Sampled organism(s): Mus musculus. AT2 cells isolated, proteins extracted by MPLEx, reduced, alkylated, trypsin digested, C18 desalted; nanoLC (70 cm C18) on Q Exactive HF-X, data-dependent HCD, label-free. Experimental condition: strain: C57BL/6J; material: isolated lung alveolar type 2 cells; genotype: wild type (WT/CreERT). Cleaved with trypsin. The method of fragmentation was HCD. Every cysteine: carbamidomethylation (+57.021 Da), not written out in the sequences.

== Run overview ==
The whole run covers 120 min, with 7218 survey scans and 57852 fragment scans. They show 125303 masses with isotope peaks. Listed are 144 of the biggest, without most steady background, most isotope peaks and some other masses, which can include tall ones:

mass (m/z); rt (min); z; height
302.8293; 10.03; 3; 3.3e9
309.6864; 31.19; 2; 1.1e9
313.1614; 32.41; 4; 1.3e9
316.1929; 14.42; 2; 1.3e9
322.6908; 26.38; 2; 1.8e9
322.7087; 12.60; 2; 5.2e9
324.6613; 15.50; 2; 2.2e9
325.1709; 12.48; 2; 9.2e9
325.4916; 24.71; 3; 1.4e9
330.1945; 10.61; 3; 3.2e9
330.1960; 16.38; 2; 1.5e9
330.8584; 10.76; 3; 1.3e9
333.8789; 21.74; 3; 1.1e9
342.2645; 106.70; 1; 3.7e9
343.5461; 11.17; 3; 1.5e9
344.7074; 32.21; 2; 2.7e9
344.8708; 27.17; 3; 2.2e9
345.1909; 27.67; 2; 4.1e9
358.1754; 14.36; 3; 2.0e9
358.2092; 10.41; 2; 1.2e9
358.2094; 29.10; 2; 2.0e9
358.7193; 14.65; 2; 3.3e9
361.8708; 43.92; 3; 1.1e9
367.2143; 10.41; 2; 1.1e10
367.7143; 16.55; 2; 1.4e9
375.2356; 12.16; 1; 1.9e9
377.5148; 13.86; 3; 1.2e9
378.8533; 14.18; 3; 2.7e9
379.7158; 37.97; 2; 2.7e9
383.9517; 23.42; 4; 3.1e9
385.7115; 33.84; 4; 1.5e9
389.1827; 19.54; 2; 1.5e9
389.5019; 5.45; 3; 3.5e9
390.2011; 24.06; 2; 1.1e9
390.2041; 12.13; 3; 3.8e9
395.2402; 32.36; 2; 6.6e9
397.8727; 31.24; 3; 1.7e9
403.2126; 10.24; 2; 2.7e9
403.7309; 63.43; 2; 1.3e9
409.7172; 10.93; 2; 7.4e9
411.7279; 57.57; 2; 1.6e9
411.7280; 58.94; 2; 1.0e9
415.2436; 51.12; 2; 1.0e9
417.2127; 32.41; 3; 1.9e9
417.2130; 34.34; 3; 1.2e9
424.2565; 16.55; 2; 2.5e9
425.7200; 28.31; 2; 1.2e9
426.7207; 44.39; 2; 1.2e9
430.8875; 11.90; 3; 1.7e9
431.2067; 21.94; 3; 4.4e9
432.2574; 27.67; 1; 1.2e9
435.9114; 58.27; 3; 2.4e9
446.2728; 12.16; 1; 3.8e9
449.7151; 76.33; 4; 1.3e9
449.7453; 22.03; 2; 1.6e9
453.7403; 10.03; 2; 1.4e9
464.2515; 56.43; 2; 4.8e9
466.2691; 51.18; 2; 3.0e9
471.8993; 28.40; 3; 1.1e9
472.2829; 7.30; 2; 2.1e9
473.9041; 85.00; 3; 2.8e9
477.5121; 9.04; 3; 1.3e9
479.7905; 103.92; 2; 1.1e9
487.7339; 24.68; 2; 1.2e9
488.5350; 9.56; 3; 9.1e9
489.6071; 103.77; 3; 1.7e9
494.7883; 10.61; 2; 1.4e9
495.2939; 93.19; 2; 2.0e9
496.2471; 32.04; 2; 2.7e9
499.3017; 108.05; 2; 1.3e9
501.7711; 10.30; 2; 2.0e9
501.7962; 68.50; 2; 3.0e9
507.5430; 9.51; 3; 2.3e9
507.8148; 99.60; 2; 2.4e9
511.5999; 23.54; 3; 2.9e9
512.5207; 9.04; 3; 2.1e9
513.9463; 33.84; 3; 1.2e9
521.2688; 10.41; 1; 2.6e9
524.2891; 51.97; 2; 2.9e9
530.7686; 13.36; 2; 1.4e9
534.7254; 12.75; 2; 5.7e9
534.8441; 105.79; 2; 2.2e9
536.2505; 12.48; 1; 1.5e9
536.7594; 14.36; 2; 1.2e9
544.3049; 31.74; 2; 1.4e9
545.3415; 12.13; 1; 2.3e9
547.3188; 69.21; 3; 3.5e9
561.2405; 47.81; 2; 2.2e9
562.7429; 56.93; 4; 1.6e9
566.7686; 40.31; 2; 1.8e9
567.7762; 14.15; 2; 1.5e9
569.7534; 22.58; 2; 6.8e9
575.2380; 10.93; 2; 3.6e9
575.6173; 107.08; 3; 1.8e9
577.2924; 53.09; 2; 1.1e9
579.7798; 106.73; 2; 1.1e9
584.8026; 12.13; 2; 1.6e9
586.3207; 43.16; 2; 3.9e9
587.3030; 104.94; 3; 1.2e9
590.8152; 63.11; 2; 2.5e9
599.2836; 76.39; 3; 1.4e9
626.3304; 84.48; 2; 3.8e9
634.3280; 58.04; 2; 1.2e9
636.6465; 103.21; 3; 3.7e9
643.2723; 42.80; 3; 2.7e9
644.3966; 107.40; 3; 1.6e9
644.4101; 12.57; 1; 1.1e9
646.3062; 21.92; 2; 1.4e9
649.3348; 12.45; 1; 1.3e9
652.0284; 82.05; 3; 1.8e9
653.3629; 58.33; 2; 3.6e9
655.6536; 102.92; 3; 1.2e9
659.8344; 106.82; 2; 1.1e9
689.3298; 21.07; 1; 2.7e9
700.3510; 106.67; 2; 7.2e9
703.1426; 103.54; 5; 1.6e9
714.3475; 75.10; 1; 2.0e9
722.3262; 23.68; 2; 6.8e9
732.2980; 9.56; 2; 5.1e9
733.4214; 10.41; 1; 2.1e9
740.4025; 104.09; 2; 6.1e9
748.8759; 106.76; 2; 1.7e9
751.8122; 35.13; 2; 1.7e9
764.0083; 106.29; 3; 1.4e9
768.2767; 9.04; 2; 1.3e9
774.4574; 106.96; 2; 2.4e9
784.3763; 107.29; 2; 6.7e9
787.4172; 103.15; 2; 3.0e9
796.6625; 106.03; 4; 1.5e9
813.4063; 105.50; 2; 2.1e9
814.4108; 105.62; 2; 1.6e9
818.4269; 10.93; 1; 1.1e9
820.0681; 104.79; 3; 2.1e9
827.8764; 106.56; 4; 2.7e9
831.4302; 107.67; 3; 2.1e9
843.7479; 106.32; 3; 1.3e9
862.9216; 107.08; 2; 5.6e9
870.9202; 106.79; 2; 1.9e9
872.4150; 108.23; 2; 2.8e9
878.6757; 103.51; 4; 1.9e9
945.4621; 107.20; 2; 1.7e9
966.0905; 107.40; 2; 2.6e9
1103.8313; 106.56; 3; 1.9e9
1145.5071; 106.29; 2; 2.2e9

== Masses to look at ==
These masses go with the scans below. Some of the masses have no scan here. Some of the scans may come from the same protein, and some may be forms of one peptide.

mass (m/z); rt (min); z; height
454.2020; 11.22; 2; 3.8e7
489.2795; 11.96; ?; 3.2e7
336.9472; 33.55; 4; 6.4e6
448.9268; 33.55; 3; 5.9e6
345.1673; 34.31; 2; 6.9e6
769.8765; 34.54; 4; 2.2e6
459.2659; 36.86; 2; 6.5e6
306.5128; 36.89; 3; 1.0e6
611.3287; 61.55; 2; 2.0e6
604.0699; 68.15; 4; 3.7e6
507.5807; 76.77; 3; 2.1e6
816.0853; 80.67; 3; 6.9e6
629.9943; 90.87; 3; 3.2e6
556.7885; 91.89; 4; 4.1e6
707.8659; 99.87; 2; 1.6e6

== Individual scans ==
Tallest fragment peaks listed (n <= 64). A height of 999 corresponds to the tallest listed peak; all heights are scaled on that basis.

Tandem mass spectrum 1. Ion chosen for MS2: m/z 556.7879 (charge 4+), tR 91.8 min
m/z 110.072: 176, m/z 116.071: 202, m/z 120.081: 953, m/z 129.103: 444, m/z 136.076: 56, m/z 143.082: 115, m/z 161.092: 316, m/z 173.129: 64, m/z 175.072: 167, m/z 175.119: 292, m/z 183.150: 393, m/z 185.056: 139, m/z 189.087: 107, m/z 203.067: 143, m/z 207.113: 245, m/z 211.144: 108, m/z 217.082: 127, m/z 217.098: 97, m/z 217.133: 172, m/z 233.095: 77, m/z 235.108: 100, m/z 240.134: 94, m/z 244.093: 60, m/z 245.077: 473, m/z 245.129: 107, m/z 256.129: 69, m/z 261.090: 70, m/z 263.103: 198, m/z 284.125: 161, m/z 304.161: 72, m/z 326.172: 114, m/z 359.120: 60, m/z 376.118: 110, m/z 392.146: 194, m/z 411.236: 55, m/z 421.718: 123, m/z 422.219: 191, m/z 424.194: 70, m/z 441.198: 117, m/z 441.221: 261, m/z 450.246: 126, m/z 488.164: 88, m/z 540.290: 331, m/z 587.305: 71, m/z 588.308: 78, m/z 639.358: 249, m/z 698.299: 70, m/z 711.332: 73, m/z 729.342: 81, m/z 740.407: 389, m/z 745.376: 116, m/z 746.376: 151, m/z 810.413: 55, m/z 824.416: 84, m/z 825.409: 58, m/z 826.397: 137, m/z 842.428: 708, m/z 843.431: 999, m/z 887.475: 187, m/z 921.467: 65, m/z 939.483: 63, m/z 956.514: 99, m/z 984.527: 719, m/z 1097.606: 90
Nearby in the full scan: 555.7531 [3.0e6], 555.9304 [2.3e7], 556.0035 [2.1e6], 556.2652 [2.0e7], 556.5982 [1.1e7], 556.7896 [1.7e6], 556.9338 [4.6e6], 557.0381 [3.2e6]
Annotation: y1 = 175.119; y2 = 304.161; y3 = 441.221; y4 = 540.290; y5 = 639.358; y6 = 740.407; y7 = 887.475; y8 = 984.527; y9 = 1097.606; b2 = 203.067; y3-NH3 = 424.194; b2-H2O = 185.056; b3-H2O = 284.125; a2 = 175.072; PLD internal = 326.172; DDQ internal = 359.120; PLDD internal = 441.198; DDQE internal = 488.164; PLDDQE internal = 698.299; imm. H = 110.072; imm. F = 120.081
Top candidate: DSVPLDDQEKLPFTVVHER (high, 99%)
Protein: GPI-anchor transamidase component PIGS (Pigs, Q6PD26)

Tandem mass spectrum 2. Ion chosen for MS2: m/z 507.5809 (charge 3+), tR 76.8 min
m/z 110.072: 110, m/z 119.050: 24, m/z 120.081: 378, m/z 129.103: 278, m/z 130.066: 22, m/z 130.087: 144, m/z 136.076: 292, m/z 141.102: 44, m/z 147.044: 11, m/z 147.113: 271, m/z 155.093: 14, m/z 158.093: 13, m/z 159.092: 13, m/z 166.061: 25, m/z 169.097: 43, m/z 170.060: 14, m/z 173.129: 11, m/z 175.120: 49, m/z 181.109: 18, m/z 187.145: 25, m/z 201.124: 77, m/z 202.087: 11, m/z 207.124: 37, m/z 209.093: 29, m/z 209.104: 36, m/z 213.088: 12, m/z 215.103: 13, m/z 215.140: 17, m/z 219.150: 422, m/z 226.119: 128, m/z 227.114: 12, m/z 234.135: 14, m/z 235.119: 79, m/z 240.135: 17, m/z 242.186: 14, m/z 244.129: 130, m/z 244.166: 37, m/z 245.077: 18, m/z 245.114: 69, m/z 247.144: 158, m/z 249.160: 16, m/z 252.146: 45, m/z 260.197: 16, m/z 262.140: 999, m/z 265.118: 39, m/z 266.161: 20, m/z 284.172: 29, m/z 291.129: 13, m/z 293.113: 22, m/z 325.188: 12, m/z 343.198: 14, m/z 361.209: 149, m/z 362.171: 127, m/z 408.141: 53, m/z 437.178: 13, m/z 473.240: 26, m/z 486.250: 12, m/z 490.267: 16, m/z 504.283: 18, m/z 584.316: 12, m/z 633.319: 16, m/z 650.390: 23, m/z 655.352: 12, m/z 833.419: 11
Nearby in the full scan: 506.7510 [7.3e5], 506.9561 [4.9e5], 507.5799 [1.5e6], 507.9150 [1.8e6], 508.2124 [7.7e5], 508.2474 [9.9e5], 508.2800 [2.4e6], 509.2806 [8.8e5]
Annotation: y1 = 147.113; y2 = 284.172; y4 = 486.250; y5 = 633.319; b2 = 293.113; b3 = 408.141; y1-H2O = 129.103; y1-NH3 = 130.087; y2-H2O = 266.161; a2 = 265.118; PAA internal = 240.135; imm. H = 110.072; imm. F = 120.081; imm. Y = 136.076
Top candidate: YEDIPAAQFMAHK (high, 99%)
Protein: Kelch-like ECH-associated protein 1 (Keap1, Q9Z2X8)

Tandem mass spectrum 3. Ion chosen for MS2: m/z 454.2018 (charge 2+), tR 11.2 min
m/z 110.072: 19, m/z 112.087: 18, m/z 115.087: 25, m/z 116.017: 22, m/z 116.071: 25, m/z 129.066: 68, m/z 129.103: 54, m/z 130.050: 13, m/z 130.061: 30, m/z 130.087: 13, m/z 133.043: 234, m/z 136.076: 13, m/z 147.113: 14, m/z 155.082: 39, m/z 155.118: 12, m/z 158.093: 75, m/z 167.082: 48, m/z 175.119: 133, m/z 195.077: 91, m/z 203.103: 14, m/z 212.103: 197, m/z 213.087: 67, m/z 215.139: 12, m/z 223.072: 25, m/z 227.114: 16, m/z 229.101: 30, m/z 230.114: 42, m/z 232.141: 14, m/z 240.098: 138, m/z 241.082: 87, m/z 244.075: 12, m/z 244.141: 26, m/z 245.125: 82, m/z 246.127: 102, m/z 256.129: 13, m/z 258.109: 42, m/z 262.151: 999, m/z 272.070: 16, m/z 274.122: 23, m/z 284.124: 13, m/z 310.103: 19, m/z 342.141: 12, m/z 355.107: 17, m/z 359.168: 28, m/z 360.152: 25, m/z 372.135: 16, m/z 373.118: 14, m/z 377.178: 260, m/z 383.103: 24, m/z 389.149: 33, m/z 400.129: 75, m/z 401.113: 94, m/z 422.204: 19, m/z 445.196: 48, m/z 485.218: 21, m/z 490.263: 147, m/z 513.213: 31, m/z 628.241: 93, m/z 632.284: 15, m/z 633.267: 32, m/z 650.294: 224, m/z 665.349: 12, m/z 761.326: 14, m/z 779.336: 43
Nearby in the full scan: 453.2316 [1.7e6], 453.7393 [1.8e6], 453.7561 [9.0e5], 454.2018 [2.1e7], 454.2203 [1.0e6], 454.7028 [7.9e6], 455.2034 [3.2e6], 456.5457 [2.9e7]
Annotation: y1 = 175.119; y2 = 262.151; y3 = 377.178; y4 = 490.263; y5 = 650.294; y6 = 779.336; b2 = 258.109; y1-NH3 = 158.093; y2-H2O = 244.141; y2-NH3 = 245.125; y3-H2O = 359.168; y3-NH3 = 360.152; y5-H2O = 632.284; y5-NH3 = 633.267; y6-H2O = 761.326; b2-H2O = 240.098; b2-NH3 = 241.082; b3-H2O = 400.129; b3-NH3 = 401.113; b4-H2O = 513.213; b5-H2O = 628.241; a2 = 230.114; p-H2O++ = 445.196; CL-CO internal = 246.127; CL internal = 274.122; CLD internal = 389.149; imm. R-NH3 = 112.087; imm. C(cam) = 133.043
Top candidate: QECLDSR (high, 99%)
Protein: Proteasome subunit alpha type-1 (Psma1, Q9R1P4)

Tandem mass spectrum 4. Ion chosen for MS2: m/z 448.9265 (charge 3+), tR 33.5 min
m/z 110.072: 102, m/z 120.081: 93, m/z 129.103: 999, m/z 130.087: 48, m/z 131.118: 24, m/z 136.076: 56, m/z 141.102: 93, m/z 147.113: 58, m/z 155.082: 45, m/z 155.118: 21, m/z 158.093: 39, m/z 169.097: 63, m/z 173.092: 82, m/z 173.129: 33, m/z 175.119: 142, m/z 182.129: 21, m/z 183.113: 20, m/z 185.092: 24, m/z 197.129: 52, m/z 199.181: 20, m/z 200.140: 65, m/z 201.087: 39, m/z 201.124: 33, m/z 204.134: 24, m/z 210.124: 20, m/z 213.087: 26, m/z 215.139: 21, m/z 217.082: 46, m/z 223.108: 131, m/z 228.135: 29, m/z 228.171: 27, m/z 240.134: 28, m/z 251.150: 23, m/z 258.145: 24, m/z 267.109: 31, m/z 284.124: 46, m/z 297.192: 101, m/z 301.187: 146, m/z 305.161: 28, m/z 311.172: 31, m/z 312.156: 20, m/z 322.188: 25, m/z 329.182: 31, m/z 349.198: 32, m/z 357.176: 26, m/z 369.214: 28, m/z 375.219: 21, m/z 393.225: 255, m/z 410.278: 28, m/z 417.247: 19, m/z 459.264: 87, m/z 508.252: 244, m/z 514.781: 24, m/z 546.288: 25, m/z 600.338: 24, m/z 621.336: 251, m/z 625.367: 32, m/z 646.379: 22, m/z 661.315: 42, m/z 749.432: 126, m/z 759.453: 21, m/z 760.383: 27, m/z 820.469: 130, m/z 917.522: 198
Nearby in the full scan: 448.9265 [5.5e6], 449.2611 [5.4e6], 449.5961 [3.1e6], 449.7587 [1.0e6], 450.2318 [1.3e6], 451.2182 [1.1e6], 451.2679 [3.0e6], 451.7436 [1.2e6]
Annotation: y1 = 175.119; y2 = 322.188; y3 = 393.225; y4 = 508.252; y5 = 621.336; y5++ = 311.172; y6 = 749.432; y6++ = 375.219; y7 = 820.469; y8 = 917.522; y8++ = 459.264; b2 = 228.171; y1-NH3 = 158.093; y2-NH3 = 305.161; y9-H2O++ = 514.781; b3-H2O++ = 141.102; PAK internal = 297.192; KAE internal = 329.182; PAKI internal = 410.278; imm. F = 120.081
Top candidate: VKAEPAKIDAFR (high, 98%)
Protein: Phosphoglycerate kinase 1 (Pgk1, P09411)

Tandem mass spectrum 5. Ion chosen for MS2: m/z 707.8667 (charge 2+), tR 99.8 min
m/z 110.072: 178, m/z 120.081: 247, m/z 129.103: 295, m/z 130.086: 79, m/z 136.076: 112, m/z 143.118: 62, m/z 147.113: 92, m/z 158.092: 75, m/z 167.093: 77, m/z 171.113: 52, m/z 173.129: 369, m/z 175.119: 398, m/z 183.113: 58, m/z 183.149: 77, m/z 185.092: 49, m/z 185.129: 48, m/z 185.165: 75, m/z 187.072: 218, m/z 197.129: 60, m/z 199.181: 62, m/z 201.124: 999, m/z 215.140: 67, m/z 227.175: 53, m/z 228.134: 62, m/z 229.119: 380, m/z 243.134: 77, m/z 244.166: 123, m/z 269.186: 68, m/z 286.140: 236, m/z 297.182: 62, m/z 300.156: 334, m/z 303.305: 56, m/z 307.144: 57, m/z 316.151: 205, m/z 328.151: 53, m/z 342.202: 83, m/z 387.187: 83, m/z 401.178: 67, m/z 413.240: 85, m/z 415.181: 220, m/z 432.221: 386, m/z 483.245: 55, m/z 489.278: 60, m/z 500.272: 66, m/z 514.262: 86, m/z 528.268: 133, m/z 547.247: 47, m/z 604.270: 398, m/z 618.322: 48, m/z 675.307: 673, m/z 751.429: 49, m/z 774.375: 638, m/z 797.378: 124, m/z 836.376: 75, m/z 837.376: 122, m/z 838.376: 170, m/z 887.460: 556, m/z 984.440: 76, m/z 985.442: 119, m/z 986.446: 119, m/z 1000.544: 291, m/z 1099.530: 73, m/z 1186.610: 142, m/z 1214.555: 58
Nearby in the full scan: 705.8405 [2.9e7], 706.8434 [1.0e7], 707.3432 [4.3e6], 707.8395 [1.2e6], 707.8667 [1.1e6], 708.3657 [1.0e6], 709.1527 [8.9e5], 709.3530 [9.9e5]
Annotation: y1 = 175.119; y3 = 432.221; y4 = 547.247; y5 = 604.270; y6 = 675.307; y7 = 774.375; y8 = 887.460; y9 = 1000.544; y11 = 1186.610; b2 = 229.119; b3 = 286.140; b4 = 415.181; b5 = 528.268; y1-NH3 = 158.092; a2 = 201.124; a4 = 387.187; a5 = 500.272; LG-CO internal = 143.118; LG internal = 171.113; GE internal = 187.072; LL-CO internal = 199.181; EL-CO internal = 215.140; LL internal = 227.175; VAG internal = 228.134; EL internal = 243.134; LGE internal = 300.156; LGEL internal = 413.240
Top candidate: DLGELLVAGDQER (high, 99%)
Protein: Leucine-rich repeat-containing protein 45 (Lrrc45, Q8CIM1)

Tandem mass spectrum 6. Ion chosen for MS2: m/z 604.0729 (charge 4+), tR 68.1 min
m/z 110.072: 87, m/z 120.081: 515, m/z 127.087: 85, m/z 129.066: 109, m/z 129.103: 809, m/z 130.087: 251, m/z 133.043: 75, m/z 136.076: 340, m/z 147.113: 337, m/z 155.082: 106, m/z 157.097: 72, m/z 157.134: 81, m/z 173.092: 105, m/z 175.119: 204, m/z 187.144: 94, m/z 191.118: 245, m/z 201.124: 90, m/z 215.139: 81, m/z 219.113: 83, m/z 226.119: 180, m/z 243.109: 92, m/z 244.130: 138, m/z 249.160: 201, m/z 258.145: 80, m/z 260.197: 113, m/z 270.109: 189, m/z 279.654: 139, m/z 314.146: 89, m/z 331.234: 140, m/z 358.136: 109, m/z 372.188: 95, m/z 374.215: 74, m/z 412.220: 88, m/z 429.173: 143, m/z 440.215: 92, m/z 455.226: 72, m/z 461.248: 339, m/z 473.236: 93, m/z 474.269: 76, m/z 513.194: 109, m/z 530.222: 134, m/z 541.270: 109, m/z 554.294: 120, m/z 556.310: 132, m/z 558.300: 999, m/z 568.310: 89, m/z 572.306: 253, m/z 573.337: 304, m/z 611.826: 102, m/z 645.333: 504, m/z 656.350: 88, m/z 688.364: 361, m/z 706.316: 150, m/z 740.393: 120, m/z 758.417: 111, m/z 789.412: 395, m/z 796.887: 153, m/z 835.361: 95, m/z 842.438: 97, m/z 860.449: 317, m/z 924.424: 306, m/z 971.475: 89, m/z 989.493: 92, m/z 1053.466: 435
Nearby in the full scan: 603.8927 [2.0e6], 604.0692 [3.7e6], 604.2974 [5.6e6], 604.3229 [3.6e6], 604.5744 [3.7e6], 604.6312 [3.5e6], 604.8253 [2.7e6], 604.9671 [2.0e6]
Annotation: y1 = 147.113; y2 = 260.197; y3 = 331.234; y5 = 573.337; y6 = 688.364; y7 = 789.412; y8 = 860.449; y9 = 989.493; b2 = 129.066; b4 = 372.188; b5 = 473.236; b6 = 572.306; b14++ = 656.350; y1-H2O = 129.103; y1-NH3 = 130.087; y5-NH3 = 556.310; y8-H2O = 842.438; y9-H2O = 971.475; b5-H2O = 455.226; b6-H2O = 554.294; b8-NH3 = 740.393; b13-H2O++ = 611.826; GPD internal = 270.109; NQA internal = 314.146; DNQ internal = 358.136; DNQA internal = 429.173
Top candidate: GADKTVKGPDGLTALEATDNQAIK (high, 99%)
Protein: Myotrophin (Mtpn, P62774)

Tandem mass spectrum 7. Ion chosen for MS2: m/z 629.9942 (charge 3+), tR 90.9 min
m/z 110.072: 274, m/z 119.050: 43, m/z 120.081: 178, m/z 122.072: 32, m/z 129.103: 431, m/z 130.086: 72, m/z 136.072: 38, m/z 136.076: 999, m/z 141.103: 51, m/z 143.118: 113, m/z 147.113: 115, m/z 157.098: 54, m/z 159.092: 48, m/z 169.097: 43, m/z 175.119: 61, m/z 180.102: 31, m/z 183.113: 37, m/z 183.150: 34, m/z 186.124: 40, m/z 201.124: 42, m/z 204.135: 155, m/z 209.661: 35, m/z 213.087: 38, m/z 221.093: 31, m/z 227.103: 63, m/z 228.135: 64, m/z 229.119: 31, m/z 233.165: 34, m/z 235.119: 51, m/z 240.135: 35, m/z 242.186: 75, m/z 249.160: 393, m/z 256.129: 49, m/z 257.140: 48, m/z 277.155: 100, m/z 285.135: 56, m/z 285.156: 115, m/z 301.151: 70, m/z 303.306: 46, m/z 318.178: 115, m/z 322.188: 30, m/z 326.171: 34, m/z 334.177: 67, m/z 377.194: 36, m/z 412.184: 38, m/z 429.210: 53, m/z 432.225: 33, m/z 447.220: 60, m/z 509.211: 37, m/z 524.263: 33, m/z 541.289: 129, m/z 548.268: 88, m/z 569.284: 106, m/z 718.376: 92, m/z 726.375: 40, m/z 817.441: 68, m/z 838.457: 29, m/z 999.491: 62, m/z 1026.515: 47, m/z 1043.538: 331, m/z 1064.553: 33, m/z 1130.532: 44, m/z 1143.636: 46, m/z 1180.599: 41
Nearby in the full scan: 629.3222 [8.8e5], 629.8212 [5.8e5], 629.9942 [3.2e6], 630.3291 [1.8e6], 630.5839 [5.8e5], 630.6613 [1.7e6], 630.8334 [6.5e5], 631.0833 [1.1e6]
Annotation: y1 = 147.113; y2 = 204.135; y3 = 318.178; y4 = 447.220; y5 = 548.268; y7 = 718.376; y8 = 817.441; y10 = 1043.538; y11 = 1180.599; b2 = 277.155; b3 = 334.177; y1-H2O = 129.103; y1-NH3 = 130.086; y2-H2O = 186.124; y3-NH3 = 301.151; y4-H2O = 429.210; y10-NH3 = 1026.515; a2 = 249.160; GV internal = 157.098; EV-CO internal = 201.124; YG internal = 221.093; PE internal = 227.103; VQ internal = 228.135; EV internal = 229.119; HP internal = 235.119; FH-CO internal = 257.140; FH internal = 285.135; GVQ internal = 285.156; PEV internal = 326.171; GVQF internal = 432.225; imm. H = 110.072; imm. F = 120.081; imm. Y = 136.076
Top candidate: LYGVQFHPEVGLTENGK (high, 99%)
Protein: GMP synthase [glutamine-hydrolyzing] (Gmps, Q3THK7)

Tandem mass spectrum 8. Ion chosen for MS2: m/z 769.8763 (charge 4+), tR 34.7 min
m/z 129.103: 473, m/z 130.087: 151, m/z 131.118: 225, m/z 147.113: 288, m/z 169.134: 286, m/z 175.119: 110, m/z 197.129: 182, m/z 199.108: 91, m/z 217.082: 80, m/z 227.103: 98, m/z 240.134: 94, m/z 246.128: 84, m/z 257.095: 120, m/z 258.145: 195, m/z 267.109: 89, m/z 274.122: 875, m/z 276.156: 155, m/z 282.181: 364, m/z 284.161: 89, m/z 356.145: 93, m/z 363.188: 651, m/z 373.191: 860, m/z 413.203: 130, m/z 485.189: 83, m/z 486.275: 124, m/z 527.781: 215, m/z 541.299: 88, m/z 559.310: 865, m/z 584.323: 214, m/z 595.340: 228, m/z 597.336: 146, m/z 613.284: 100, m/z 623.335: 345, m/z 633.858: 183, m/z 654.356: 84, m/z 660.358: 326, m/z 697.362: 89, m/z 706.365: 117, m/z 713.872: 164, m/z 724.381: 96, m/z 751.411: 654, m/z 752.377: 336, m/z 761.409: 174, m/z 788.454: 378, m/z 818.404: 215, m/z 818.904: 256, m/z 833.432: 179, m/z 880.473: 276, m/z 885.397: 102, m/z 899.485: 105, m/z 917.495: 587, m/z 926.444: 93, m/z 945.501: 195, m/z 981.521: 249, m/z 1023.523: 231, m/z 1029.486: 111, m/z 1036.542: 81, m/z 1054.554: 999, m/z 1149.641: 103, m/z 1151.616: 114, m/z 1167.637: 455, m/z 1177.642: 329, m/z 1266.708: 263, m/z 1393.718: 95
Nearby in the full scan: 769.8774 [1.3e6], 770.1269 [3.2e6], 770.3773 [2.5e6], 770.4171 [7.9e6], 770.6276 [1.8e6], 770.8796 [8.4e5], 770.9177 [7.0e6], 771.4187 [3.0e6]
Annotation: y1 = 175.119; y5 = 597.336; y6 = 654.356; y7 = 751.411; y10 = 1023.523; y11 = 1151.616; y15++ = 818.404; y17++ = 926.444; b9 = 1029.486; y15++ isotope = 818.904
Top candidate: AKEVENEQTPVSEPEEEKGSQPGPPVER (fairly high, 90%)
Protein: Band 4.1-like protein 2 (Epb41l2, O70318)

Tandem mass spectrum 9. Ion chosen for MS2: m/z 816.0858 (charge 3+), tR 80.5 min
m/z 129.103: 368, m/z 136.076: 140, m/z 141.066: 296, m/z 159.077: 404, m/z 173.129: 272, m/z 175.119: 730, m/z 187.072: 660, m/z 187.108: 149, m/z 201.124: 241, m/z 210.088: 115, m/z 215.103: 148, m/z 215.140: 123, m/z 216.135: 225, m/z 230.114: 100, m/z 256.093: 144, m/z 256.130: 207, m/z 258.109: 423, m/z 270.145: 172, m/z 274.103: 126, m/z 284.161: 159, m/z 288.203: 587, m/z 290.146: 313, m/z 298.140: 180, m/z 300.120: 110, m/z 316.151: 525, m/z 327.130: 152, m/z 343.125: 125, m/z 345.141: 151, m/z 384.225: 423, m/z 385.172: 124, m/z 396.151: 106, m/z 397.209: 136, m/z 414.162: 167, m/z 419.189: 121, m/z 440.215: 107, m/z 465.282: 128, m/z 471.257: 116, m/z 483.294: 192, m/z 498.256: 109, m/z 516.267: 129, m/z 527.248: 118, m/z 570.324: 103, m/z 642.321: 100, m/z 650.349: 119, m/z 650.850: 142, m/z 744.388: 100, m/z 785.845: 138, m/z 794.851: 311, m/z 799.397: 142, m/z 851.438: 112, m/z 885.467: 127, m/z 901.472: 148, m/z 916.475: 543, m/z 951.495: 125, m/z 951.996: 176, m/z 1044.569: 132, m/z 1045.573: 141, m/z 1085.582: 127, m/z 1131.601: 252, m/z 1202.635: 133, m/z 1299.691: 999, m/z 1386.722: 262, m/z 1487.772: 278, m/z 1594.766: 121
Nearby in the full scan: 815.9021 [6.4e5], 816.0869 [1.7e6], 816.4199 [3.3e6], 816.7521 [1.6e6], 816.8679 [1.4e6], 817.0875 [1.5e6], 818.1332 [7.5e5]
Annotation: y1 = 175.119; y2 = 290.146; y3 = 419.189; y8 = 916.475; y9 = 1044.569; y10 = 1131.601; y11 = 1202.635; y12 = 1299.691; y12++ = 650.349; y13 = 1386.722; y14 = 1487.772; y14++ = 744.388; y16++ = 851.438; y18++ = 951.495; b2 = 187.072; b3 = 258.109; b4 = 345.141; y7-H2O = 799.397; b4-H2O = 327.130; b5-H2O = 414.162; b6-H2O = 527.248; a2 = 159.077; a3 = 230.114; SL-CO internal = 173.129; VD-CO internal = 187.108; SL internal = 201.124; VD internal = 215.103; LT internal = 215.140; SK internal = 216.135; DAS-H2O internal = 256.093; SPA internal = 256.130; DAS internal = 274.103; TVD-H2O internal = 298.140; TVD internal = 316.151; PASK internal = 384.225; PASKV internal = 483.294; y12++ isotope = 650.850; y18++ isotope = 951.996; y9 isotope = 1045.573
Top candidate: ADASSLTVDVTSPASKVPTTVEDR (high, 99%)
Protein: Golgi reassembly-stacking protein 2 (Gorasp2, Q99JX3)

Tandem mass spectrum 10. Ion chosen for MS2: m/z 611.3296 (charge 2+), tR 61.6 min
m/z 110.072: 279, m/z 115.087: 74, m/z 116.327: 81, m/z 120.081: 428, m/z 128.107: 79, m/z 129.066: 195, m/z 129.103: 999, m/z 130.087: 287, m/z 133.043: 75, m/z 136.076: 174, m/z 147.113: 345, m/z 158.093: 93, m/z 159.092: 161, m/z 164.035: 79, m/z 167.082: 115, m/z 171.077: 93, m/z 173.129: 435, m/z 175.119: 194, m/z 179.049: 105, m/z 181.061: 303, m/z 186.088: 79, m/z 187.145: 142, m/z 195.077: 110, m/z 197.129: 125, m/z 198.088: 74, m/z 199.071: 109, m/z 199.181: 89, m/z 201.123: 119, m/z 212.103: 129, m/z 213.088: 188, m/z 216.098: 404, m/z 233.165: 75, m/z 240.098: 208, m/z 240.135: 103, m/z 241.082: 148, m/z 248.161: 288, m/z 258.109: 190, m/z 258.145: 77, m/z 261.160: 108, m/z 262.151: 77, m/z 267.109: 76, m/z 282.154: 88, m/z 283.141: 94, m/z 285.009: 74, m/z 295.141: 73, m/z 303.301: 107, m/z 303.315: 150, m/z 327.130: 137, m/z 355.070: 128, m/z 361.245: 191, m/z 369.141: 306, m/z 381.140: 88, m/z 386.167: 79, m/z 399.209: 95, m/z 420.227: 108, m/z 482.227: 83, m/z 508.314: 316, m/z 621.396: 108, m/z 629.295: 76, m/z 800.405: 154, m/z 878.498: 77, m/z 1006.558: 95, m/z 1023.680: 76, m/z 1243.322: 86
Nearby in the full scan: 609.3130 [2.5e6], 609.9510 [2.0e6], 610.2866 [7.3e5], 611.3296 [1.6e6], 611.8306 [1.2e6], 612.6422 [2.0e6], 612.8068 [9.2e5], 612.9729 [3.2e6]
Annotation: y1 = 147.113; y2 = 248.161; y3 = 361.245; y4 = 508.314; y5 = 621.396; y7 = 878.498; y8 = 1006.558; b2 = 216.098; y1-H2O = 129.103; y1-NH3 = 130.087; b2-H2O = 198.088; b2-NH3 = 199.071; b3-NH3 = 327.130; QQE internal = 386.167; imm. F = 120.081
Top candidate: SQQEQLFLTK (high, 99%)
Protein: Leucine-rich repeat-containing protein 45 (Lrrc45, Q8CIM1)

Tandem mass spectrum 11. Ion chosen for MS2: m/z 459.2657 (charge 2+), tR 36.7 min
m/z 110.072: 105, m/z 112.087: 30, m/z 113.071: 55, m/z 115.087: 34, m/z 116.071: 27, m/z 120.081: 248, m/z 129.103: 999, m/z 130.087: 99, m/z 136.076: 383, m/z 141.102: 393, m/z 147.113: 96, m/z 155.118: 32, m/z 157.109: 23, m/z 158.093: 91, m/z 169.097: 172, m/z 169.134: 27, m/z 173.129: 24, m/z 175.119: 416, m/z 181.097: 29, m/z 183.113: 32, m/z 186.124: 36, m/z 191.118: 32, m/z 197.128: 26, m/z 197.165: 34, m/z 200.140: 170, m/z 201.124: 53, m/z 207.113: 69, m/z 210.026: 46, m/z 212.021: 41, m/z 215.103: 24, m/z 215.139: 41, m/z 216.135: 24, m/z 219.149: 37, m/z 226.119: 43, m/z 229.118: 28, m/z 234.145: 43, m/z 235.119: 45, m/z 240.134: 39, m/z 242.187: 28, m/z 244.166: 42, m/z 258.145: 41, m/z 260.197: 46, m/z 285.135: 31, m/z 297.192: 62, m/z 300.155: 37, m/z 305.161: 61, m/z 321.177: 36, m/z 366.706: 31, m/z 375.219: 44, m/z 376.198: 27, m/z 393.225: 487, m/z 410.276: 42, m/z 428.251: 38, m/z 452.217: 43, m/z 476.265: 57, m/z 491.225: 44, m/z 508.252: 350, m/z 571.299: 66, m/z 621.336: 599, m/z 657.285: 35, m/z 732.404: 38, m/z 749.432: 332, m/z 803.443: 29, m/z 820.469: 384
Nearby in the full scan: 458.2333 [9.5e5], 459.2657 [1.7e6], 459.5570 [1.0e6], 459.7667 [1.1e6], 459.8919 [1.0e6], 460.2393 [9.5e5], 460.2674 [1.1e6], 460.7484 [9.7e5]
Against scan 4, the neutral mass is about 427.24 Da lighter. The peaks in common include scan 4's y1, y3, y4, y5, y6, y6++ and y7.
Annotation: y1 = 175.119; y3 = 393.225; y4 = 508.252; y5 = 621.336; y6 = 749.432; y6++ = 375.219; y7 = 820.469; b2 = 169.097; b3 = 297.192; b4 = 410.276; y1-H2O = 157.109; y1-NH3 = 158.093; y2-NH3 = 305.161; y3-NH3 = 376.198; y4-NH3 = 491.225; y6-NH3 = 732.404; y6-NH3++ = 366.706; y7-NH3 = 803.443; b4-NH3++ = 197.128; a2 = 141.102; AK internal = 200.140; ID-CO internal = 201.124; ID internal = 229.118; KI internal = 242.187; IDA internal = 300.155; AKID internal = 428.251; imm. R-NH3 = 112.087; imm. F = 120.081
Top candidate: PAKIDAFR (high, 99%)
Protein: Phosphoglycerate kinase 1 (Pgk1, P09411)

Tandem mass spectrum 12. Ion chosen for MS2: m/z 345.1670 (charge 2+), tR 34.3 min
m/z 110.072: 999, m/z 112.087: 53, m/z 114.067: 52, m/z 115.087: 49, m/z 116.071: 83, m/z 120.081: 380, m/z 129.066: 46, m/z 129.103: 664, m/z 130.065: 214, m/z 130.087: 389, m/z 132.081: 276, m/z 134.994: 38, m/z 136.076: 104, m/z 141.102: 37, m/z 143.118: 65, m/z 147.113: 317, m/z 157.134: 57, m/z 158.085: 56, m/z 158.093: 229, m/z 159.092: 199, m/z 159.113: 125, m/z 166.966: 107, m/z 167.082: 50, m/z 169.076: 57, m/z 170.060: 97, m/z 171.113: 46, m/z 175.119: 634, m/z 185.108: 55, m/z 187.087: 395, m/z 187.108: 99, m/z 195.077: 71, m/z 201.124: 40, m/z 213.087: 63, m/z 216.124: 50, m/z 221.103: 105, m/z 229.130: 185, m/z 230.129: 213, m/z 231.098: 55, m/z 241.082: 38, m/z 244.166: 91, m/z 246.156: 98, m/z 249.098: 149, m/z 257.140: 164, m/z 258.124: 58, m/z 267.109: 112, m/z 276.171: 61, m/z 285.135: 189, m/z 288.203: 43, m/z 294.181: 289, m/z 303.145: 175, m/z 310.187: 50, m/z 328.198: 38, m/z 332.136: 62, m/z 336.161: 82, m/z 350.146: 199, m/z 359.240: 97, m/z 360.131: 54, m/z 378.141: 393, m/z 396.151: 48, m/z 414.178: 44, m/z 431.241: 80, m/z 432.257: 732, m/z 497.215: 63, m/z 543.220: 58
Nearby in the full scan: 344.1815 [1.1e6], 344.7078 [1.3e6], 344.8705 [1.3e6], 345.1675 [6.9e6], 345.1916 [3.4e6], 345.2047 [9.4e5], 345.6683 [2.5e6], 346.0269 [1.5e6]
Annotation: no ion series assigned
Top candidate: no confident match

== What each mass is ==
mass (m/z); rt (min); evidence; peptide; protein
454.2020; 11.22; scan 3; QECLDSR; Psma1
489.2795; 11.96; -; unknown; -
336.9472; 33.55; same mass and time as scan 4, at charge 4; VKAEPAKIDAFR; Pgk1
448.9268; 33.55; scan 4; VKAEPAKIDAFR; Pgk1
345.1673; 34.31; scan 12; unknown; -
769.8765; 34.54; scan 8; AKEVENEQTPVSEPEEEKGSQPGPPVER; Epb41l2
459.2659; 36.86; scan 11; PAKIDAFR; Pgk1
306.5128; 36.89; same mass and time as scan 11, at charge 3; PAKIDAFR; Pgk1
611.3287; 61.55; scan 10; SQQEQLFLTK; Lrrc45
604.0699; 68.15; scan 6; GADKTVKGPDGLTALEATDNQAIK; Mtpn
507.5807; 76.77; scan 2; YEDIPAAQFMAHK; Keap1
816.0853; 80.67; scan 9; ADASSLTVDVTSPASKVPTTVEDR; Gorasp2
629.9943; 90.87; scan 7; LYGVQFHPEVGLTENGK; Gmps
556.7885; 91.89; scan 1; DSVPLDDQEKLPFTVVHER; Pigs
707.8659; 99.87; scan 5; DLGELLVAGDQER; Lrrc45

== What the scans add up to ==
- Scans 4 and 11: 2 peptides of Phosphoglycerate kinase 1 (Pgk1, P09411). These scans cover residues 140-151 of its 417 residues.
- Scans 5 and 10: 2 peptides of Leucine-rich repeat-containing protein 45 (Lrrc45, Q8CIM1). These scans cover residues 321-333 and 385-394 of its 670 residues.